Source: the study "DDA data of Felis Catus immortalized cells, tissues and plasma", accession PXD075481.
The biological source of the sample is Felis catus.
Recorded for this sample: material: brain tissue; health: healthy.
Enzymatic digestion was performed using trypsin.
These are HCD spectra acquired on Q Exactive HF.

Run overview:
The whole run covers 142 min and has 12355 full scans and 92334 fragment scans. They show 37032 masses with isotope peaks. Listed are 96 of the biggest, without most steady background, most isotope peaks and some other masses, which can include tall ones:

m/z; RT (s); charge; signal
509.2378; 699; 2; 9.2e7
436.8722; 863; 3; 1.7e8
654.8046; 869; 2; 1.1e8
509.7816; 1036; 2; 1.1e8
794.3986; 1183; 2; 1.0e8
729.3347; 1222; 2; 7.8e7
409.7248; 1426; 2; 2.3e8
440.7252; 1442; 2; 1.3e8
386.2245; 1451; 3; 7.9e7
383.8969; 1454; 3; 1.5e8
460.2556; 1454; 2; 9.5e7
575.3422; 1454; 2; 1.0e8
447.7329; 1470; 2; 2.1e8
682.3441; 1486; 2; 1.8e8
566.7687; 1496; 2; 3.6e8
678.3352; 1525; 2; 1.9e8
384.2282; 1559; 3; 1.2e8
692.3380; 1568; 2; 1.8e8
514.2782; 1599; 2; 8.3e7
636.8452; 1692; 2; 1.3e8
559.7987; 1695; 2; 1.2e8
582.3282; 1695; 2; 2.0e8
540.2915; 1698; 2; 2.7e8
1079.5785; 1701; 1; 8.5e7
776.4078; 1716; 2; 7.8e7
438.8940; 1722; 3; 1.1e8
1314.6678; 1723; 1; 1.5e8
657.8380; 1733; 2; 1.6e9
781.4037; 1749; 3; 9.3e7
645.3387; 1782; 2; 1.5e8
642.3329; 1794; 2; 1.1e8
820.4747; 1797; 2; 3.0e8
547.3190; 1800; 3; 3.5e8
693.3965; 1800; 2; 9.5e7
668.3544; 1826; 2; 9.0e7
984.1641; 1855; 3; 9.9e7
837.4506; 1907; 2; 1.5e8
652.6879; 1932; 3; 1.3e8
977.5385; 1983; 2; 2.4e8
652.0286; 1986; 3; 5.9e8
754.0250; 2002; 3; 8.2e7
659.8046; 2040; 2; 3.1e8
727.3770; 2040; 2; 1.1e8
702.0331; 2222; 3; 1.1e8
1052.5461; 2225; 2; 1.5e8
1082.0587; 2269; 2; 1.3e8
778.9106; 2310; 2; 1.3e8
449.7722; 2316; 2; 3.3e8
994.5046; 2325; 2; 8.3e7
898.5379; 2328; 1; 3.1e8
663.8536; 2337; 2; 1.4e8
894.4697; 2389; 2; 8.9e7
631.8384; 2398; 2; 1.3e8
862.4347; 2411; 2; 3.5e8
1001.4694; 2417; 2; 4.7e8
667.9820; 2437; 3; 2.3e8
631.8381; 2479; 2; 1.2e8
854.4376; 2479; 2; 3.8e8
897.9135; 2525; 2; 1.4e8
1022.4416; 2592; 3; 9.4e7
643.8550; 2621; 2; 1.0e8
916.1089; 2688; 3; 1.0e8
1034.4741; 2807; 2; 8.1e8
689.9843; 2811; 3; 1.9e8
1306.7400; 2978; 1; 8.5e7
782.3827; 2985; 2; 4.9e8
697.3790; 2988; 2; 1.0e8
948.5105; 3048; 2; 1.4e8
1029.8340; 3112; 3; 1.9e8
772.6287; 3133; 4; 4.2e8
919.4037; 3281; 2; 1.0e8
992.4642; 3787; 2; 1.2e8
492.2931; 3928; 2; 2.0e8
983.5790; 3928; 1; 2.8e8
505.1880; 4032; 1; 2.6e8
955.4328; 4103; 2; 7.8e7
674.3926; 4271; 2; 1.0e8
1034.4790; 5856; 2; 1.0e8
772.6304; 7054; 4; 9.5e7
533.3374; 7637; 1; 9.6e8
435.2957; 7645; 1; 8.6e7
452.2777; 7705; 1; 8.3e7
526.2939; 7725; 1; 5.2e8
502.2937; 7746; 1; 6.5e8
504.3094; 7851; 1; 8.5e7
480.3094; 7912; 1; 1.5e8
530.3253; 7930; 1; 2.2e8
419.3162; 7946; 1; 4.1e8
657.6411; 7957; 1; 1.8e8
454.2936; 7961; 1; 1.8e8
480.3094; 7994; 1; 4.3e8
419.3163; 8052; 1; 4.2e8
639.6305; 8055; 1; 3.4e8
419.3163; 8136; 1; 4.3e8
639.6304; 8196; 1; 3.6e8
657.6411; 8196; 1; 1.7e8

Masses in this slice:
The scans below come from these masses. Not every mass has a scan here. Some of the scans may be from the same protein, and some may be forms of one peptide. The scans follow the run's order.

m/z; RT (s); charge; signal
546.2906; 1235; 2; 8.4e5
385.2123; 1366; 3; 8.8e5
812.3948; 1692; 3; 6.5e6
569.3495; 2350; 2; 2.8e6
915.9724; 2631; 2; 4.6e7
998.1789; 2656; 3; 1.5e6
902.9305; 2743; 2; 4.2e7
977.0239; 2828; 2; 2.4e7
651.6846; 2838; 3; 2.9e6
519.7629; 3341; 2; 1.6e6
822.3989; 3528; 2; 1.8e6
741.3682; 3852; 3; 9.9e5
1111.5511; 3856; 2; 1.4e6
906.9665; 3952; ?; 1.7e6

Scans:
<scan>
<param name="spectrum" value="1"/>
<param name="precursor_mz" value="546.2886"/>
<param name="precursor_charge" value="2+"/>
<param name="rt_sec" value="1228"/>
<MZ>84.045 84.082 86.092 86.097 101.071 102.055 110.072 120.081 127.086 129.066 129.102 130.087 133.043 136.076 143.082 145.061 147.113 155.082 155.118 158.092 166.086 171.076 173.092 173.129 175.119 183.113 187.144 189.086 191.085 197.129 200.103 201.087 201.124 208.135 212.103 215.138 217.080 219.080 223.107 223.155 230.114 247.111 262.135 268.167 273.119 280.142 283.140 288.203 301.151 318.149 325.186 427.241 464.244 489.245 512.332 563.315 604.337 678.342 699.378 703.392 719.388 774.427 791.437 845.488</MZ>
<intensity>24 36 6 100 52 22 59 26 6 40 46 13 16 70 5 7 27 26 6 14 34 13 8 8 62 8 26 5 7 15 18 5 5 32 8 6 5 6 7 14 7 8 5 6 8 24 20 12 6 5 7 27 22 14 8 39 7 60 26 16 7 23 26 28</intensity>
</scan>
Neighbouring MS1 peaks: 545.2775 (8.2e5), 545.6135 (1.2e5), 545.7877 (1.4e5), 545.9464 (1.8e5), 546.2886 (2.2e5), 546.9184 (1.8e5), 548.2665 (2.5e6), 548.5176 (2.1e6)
Identified fragments: imm. L/I = 86.097, a2 = 101.071, b2 = 129.066, y1-NH3 = 158.092, y1 = 175.119, b3 = 200.103, internal-GAT-H2O = 212.103, internal-GAT = 230.114, b4-H2O = 283.140, b4 = 301.151, y4 = 464.244, y5 = 563.315, y6 = 678.342
ID: AGATLDVSTTR
Assignment confidence: very high
From: Ankyrin repeat domain 10 (ANKRD10, A0ABI7WI72)

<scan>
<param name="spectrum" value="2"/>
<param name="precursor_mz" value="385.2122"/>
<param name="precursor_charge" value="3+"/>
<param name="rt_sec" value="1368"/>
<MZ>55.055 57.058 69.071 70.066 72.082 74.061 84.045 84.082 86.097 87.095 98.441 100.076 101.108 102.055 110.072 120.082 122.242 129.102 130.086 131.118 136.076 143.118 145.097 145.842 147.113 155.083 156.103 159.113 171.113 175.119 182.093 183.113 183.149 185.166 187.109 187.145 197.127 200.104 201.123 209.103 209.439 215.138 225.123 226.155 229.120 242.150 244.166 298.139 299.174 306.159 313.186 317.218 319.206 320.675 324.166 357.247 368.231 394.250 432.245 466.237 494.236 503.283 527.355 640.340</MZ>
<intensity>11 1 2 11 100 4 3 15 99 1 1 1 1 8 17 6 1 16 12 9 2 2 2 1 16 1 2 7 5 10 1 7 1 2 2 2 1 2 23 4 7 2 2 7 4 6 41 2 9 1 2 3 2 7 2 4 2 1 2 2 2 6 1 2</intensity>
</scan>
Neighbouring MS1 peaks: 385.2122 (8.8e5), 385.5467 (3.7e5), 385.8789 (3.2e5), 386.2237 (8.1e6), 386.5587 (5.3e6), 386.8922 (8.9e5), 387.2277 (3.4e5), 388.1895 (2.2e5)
Identified fragments: imm. V = 72.082, y1(2+) = 74.061, imm. E-H2O = 84.045, imm. K-NH3 = 84.082, imm. L/I = 86.097, imm. K = 101.108, imm. E = 102.055, imm. H = 110.072, y1-H2O = 129.102, y1-NH3 = 130.086, internal-GL-CO = 143.118, y1 = 147.113, y3(2+) = 159.113, internal-GL = 171.113, internal-VS = 187.109, a2 = 201.123, internal-HA = 209.103, b2 = 229.120, internal-SVH-H2O = 306.159, y3 = 317.218, y6(2+) = 320.675, internal-SVH = 324.166, y4 = 432.245, y5 = 503.283, y6 = 640.340
ID: VEVSVHADGLK
Assignment confidence: very high
From: Gasdermin D (GSDMD, A0ABI7VV25)

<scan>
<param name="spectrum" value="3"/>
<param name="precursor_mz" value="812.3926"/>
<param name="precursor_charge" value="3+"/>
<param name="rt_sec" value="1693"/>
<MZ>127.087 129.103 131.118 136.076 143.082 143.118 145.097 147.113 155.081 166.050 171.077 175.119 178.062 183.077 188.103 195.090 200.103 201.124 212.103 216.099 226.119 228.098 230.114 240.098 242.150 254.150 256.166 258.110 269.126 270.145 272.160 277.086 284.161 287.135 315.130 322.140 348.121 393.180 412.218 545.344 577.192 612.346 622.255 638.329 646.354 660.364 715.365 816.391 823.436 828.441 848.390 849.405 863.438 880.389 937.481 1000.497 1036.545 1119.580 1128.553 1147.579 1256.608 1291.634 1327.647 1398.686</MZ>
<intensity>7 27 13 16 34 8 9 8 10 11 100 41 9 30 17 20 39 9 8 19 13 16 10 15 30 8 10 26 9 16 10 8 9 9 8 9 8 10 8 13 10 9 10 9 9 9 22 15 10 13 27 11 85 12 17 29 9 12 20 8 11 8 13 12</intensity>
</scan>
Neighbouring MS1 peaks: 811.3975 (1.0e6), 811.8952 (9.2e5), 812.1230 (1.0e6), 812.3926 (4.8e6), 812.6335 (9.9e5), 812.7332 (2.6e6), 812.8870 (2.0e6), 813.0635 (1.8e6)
Identified fragments: imm. Y = 136.076, y1 = 175.119, b2-NH3 = 183.077, b2 = 200.103, internal-AAS-H2O = 212.103, internal-AAS = 230.114, internal-ASL-H2O = 254.150, internal-LAA = 256.166, b3-H2O = 269.126, internal-ASL = 272.160, b3 = 287.135, internal-ASY = 322.140, internal-AASY = 393.180, y6 = 638.329, y15-NH3(2+) = 816.391, y8 = 863.438, y9 = 1000.497, y10 = 1128.553, y11 = 1256.608, y12 = 1327.647, y13 = 1398.686
ID: AQSSASLAASYAAQQHPQAAASYR
Assignment confidence: high
From: RRM domain-containing protein (RBM14, A0ABI8ARP5)

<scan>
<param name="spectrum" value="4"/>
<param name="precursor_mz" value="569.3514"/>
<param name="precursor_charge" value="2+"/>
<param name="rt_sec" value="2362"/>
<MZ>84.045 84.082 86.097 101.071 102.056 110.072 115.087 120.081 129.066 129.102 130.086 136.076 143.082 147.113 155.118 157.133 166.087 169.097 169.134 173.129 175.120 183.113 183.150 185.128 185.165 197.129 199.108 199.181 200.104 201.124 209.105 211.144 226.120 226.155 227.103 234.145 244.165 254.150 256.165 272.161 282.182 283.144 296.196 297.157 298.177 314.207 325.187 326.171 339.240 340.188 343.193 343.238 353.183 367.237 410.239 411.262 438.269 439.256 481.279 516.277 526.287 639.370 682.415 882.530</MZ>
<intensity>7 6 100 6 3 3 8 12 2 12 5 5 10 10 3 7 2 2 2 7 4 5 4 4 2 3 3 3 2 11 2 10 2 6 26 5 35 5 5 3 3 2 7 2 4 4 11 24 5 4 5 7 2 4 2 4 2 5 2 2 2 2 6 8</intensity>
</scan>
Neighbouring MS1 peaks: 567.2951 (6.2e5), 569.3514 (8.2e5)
Identified fragments: imm. E-H2O = 84.045, imm. K-NH3 = 84.082, imm. L/I = 86.097, imm. E = 102.056, a2 = 115.087, y1-H2O = 129.102, y1-NH3 = 130.086, b2 = 143.082, y1 = 147.113, internal-AI-CO = 157.133, internal-VP-CO = 169.134, internal-IS-CO = 173.129, internal-IS-H2O = 183.113, internal-IP-CO = 183.150, internal-AI = 185.128, internal-VP = 197.129, internal-PE-CO = 199.108, internal-IS = 201.124, internal-IP = 211.144, y2-H2O = 226.155, internal-PE = 227.103, y2 = 244.165, internal-AIS-H2O = 254.150, b3 = 256.165, internal-AIS = 272.161, internal-ISL-H2O = 296.196, internal-ISL = 314.207, b4-H2O = 325.187, internal-PEV = 326.171, internal-IPE = 340.188, y3 = 343.238, internal-SLIP = 411.262, b5-H2O = 438.269, internal-IPEV = 439.256, y6 = 682.415, y8 = 882.530
ID: AAISLIPEVPK
Assignment confidence: very high
From: VPS35 endosomal protein-sorting factor-like (VPS35L, A0ABI7ZDQ0)

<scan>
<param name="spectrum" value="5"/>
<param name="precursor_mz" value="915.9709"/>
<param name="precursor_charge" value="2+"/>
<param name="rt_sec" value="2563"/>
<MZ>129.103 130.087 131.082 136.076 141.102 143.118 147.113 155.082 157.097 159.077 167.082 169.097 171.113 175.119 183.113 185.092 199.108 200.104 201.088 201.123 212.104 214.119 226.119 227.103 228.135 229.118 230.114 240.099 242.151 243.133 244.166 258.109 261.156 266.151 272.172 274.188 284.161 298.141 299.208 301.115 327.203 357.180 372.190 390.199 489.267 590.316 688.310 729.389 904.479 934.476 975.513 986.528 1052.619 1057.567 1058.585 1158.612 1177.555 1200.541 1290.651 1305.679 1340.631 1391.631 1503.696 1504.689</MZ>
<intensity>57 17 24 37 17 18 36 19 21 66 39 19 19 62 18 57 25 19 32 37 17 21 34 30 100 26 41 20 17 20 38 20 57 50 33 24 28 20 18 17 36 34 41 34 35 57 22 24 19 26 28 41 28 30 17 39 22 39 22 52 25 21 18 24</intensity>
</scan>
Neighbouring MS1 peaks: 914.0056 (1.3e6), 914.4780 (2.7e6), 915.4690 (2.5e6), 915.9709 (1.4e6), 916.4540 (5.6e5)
Identified fragments: y1-H2O = 129.103, y1-NH3 = 130.087, y1 = 147.113, a2 = 201.123, b2 = 229.118, y2 = 244.166, b3 = 357.180, y5 = 489.267, y15-NH3(2+) = 729.389, y9 = 904.479, y10 = 975.513, y11-NH3 = 1057.567, y13 = 1290.651
ID: VEQALSEVASSLQSSAPK
Assignment confidence: high
From: Tetratricopeptide repeat protein 7 N-terminal domain-containing protein (TTC7B, A0ABI7Z9F3)
Probable co-eluting peptide: SAAENDALQQLVTVENK, charge 2, m/z 915.47; its peaks: b2 = 159.077, b3 = 230.114, y2 = 261.156, y3 = 390.199, y5 = 590.316, y9 = 1058.585

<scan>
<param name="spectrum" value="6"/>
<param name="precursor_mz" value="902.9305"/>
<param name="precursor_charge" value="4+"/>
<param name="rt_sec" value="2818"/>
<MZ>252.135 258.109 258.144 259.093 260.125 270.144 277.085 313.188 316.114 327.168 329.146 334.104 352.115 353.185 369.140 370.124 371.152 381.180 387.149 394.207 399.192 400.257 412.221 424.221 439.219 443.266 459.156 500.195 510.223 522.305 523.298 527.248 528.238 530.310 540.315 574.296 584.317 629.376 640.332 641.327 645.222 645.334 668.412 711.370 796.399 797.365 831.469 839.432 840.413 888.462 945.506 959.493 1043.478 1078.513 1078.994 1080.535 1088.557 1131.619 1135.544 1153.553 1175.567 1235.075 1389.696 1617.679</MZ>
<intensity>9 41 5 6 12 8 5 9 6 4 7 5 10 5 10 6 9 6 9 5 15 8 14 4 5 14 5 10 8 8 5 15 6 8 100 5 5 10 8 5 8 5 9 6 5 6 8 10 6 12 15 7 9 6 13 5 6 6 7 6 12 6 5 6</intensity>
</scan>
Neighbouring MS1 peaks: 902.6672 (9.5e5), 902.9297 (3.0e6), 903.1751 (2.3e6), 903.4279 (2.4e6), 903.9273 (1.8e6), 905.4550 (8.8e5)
Identified fragments: -
ID: not identified
Seems to contain ions of: ADEVTLSEAGSVAGAAEAR, charge 2, m/z 902.42; its peaks: b3 = 316.114, y6 = 574.296, y7 = 645.334, y11 = 959.493, y13 = 1175.567, y15 = 1389.696

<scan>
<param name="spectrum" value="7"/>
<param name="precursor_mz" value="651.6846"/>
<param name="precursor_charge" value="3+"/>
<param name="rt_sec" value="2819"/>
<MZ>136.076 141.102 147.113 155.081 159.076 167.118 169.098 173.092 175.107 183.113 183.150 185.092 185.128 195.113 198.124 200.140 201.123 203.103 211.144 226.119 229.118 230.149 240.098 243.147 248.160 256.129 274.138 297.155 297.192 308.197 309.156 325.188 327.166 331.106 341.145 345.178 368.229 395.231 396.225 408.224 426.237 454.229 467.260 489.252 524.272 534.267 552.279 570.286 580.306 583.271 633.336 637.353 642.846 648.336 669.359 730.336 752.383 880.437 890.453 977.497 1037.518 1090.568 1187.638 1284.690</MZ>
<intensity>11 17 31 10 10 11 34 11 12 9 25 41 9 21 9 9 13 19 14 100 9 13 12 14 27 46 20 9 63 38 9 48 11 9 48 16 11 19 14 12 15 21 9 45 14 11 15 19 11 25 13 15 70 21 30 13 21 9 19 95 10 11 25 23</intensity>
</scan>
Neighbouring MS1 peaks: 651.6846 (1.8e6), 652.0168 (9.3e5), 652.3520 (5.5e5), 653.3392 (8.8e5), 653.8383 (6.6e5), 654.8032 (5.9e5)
Identified fragments: internal-AP-CO = 141.102, y1 = 147.113, internal-TA-H2O = 155.081, internal-PP-CO = 167.118, internal-AP = 169.098, internal-TA = 173.092, a2 = 175.107, internal-PL-CO = 183.150, b2-H2O = 185.092, internal-PP = 195.113, internal-PQ-CO = 198.124, internal-DL-CO = 201.123, b2 = 203.103, internal-PL = 211.144, internal-PQ = 226.119, internal-DL = 229.118, y2-H2O = 230.149, y2 = 248.160, b3-H2O = 256.129, b3 = 274.138, internal-APAG = 297.155, internal-PPL = 308.197, internal-PAGV = 325.188, b4-H2O = 327.166, internal-PQD = 341.145, b4 = 345.178, y3 = 395.231, internal-LPQD = 454.229, y8(2+) = 489.252, y4 = 524.272, b7-H2O = 552.279, b7 = 570.286, internal-PQDLE = 583.271, y5 = 637.353, y11(2+) = 642.846, internal-PPLPQD = 648.336, b8 = 669.359, internal-PQDLEF = 730.336, y6 = 752.383, y7 = 880.437, y8 = 977.497, y9 = 1090.568, y10 = 1187.638, y11 = 1284.690
ID: TTAAPAGVPPLPQDLEFTK
Assignment confidence: very high
From: Ubiquinol-cytochrome c reductase core protein 2 (UQCRC2, A0ABI7YQ76)

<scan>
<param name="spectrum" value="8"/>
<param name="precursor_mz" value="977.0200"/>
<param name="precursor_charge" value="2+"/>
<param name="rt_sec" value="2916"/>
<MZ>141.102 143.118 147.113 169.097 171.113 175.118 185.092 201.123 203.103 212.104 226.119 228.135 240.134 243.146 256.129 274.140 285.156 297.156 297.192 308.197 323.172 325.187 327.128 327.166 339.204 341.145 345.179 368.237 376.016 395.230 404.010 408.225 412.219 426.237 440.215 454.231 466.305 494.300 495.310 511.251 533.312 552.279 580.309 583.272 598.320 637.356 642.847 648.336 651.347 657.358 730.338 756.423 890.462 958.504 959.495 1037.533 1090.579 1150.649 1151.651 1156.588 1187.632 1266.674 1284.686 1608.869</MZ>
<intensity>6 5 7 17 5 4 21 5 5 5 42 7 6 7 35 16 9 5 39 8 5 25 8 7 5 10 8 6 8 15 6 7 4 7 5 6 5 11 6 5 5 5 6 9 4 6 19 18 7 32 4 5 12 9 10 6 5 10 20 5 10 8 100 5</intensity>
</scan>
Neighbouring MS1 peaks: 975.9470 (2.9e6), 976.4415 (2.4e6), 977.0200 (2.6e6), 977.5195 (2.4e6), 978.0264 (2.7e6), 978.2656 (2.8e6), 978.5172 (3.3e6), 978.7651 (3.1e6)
Same neutral mass as scan 7, at another charge, but 2 min later. Shared peaks include scan 7's b4, y1, y3, y5, y9, y10, y11 and y11(2+).
Identified fragments: internal-AP-CO = 141.102, y1 = 147.113, internal-AP = 169.097, b2-H2O = 185.092, b2 = 203.103, internal-PQ = 226.119, internal-AGV = 228.135, internal-AAP = 240.134, b3-H2O = 256.129, b3 = 274.140, internal-APAG = 297.156, internal-PPL = 308.197, internal-PAGV = 325.187, b4-H2O = 327.166, internal-LPQ = 339.204, internal-PQD = 341.145, b4 = 345.179, y3 = 395.230, internal-LPQD = 454.231, internal-PPLPQ = 533.312, b7-H2O = 552.279, internal-PQDLE = 583.272, y5 = 637.356, y11(2+) = 642.847, internal-PPLPQD = 648.336, b8-H2O = 651.347, internal-PQDLEF = 730.338, y9 = 1090.579, y10 = 1187.632, y11-H2O = 1266.674, y11 = 1284.686, y15 = 1608.869
ID: TTAAPAGVPPLPQDLEFTK
Assignment confidence: very high
From: Ubiquinol-cytochrome c reductase core protein 2 (UQCRC2, A0ABI7YQ76)

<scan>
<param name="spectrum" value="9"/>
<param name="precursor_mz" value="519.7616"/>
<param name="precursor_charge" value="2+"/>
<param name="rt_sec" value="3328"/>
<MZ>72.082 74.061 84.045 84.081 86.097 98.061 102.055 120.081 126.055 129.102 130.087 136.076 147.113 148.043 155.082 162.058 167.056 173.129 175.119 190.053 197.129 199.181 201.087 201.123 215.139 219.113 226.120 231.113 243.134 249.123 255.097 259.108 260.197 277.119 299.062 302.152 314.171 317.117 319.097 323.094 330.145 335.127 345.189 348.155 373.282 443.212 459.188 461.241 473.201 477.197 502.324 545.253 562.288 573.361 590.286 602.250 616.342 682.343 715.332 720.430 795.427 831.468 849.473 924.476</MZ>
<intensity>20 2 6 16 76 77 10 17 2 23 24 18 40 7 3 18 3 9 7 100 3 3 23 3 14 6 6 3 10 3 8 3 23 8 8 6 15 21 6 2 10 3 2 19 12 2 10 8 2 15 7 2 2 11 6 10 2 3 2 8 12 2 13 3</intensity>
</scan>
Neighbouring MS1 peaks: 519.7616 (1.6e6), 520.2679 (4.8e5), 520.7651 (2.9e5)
Identified fragments: imm. E-H2O = 84.045, imm. K-NH3 = 84.081, imm. L/I = 86.097, imm. E = 102.055, imm. F = 120.081, y1-H2O = 129.102, y1-NH3 = 130.087, y1 = 147.113, a1 = 162.058, b1 = 190.053, internal-AE = 201.087, internal-EL-CO = 215.139, internal-FA = 219.113, internal-EL = 243.134, internal-EF-CO = 249.123, b2-CH4SO = 255.097, internal-EF-H2O = 259.108, y2 = 260.197, internal-EF = 277.119, internal-AEL = 314.171, b2 = 319.097, internal-EFA-H2O = 330.145, internal-EFA = 348.155, y3 = 373.282, internal-FAEL = 461.241, b4-CH4SO = 473.201, internal-EFAE = 477.197, y4 = 502.324, y5 = 573.361, b5-CH4SO = 602.250, b6-CH4SO = 715.332, y6 = 720.430, y7-H2O = 831.468, y7 = 849.473
ID: [Acetyl]-M[Oxidation]EFAELIK
Assignment confidence: very high
From: Myotubularin phosphatase domain-containing protein (MTMR9, A0ABI7WRQ5)

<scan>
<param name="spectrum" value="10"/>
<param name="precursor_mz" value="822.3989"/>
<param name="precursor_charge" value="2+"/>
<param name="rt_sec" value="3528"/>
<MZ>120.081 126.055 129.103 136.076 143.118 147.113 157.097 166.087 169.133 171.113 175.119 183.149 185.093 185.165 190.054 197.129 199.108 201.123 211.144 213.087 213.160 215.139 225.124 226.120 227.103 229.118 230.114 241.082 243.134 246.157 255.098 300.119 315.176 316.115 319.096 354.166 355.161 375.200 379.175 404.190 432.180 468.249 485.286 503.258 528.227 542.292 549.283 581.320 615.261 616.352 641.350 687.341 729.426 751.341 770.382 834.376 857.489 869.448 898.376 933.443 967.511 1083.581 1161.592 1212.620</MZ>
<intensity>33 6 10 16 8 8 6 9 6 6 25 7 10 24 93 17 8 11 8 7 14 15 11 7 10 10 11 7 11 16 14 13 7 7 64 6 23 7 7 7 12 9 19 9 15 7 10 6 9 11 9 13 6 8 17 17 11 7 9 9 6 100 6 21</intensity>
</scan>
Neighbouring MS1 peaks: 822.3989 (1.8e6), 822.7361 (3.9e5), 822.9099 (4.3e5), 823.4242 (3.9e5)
Identified fragments: y1 = 175.119, b1 = 190.054, internal-EP-CO = 199.108, internal-EL-CO = 215.139, internal-EL-H2O = 225.124, internal-EP = 227.103, internal-EL = 243.134, y2 = 246.157, b2-CH4SO = 255.098, b2 = 319.096, internal-PEQ = 355.161, y3 = 375.200, a3 = 404.190, b3 = 432.180, internal-PEQL = 468.249, y4 = 503.258, y9(2+) = 542.292, y6 = 729.426, y7 = 857.489, y9 = 1083.581, y10 = 1212.620
ID: [Acetyl]-M[Oxidation]ELEPEQLLQEAR
Assignment confidence: very high
From: Fibronectin type-III domain-containing protein (CRLF3, A0ABI8ADZ8)

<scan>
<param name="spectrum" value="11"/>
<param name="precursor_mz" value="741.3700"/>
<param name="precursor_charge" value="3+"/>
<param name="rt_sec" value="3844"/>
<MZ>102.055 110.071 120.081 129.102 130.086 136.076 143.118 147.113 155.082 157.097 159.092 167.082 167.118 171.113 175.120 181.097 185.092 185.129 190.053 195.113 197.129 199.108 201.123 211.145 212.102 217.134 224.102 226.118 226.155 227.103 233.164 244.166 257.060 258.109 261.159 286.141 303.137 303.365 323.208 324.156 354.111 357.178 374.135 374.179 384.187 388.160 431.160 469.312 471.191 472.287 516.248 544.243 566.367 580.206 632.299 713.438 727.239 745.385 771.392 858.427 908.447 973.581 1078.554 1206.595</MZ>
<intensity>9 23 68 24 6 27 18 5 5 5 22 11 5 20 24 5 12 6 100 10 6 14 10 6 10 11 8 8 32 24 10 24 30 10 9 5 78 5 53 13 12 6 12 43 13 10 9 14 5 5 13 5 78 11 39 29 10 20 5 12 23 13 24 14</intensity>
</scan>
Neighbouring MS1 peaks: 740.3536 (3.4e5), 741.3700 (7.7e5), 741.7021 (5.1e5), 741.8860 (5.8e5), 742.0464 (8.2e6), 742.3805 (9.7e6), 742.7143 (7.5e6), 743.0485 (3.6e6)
Identified fragments: imm. E = 102.055, imm. Y = 136.076, y1 = 175.120, b1 = 190.053, b2 = 303.137, internal-PEM[Oxidation] = 374.135, y3-NH3 = 384.187, internal-PEM[Oxidation]G = 431.160, internal-PEM[Oxidation]GL = 544.243, y6 = 632.299, y7 = 745.385, y8 = 908.447, y10 = 1078.554
ID: [Acetyl]-M[Oxidation]LAVPEM[Oxidation]GLQGLYIGSSPER
Assignment confidence: high
From: Heat shock protein family A (Hsp70) member 12B (HSPA12B, A0ABI8AJT4)

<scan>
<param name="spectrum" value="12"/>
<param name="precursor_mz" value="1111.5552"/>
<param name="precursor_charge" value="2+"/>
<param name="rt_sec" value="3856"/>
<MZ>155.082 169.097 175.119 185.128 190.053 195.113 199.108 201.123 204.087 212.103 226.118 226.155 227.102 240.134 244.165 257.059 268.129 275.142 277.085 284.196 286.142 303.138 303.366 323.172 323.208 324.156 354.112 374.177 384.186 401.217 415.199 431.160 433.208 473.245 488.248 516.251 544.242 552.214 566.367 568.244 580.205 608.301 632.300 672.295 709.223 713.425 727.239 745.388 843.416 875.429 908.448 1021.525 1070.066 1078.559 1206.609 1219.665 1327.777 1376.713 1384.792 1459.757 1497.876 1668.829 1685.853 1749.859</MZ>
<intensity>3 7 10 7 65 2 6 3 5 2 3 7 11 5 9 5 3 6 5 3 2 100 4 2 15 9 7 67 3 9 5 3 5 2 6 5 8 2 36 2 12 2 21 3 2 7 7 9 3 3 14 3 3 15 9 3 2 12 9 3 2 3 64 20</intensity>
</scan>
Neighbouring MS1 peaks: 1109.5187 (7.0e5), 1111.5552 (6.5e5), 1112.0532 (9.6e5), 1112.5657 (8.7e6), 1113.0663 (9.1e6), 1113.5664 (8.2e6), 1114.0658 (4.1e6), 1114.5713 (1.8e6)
Same neutral mass as scan 11, at another charge and at about the same time. The peaks in common include that scan's b1, b2, y1, y6, y7, y8 and y10.
Identified fragments: y1 = 175.119, internal-LA = 185.128, b1 = 190.053, internal-PE-CO = 199.108, internal-PE = 227.102, a2 = 275.142, internal-EM[Oxidation] = 277.085, internal-LAV = 284.196, b2 = 303.138, b3 = 374.177, y3-NH3 = 384.186, y3 = 401.217, internal-PEM[Oxidation]G = 431.160, b4 = 473.245, y4 = 488.248, internal-PEM[Oxidation]GL = 544.242, y6 = 632.300, y7 = 745.388, y16(2+) = 875.429, y8 = 908.448, y9 = 1021.525, y10 = 1078.559, y11 = 1206.609, y13 = 1376.713, y14-CH4SO = 1459.757, y16-CH4SO = 1685.853, y16 = 1749.859
ID: [Acetyl]-M[Oxidation]LAVPEM[Oxidation]GLQGLYIGSSPER
Assignment confidence: very high
From: Heat shock protein family A (Hsp70) member 12B (HSPA12B, A0ABI8AJT4)

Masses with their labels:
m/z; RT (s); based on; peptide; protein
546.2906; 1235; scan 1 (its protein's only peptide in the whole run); AGATLDVSTTR; ANKRD10 (rests on one peptide)
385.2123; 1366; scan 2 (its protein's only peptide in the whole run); VEVSVHADGLK; GSDMD (rests on one peptide)
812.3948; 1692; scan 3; AQSSASLAASYAAQQHPQAAASYR; RBM14
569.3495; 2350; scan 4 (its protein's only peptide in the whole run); AAISLIPEVPK; VPS35L (rests on one peptide)
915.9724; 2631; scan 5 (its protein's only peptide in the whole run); VEQALSEVASSLQSSAPK; TTC7B (rests on one peptide)
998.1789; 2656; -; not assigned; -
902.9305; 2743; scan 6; not assigned; -
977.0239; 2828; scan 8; TTAAPAGVPPLPQDLEFTK; UQCRC2
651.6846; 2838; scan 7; TTAAPAGVPPLPQDLEFTK; UQCRC2
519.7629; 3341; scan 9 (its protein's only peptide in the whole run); [Acetyl]-M[Oxidation]EFAELIK; MTMR9 (rests on one peptide)
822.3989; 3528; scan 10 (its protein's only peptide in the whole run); [Acetyl]-M[Oxidation]ELEPEQLLQEAR; CRLF3 (rests on one peptide)
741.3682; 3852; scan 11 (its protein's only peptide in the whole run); [Acetyl]-M[Oxidation]LAVPEM[Oxidation]GLQGLYIGSSPER; HSPA12B (rests on one peptide)
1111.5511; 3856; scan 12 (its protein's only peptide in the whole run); [Acetyl]-M[Oxidation]LAVPEM[Oxidation]GLQGLYIGSSPER; HSPA12B (rests on one peptide)
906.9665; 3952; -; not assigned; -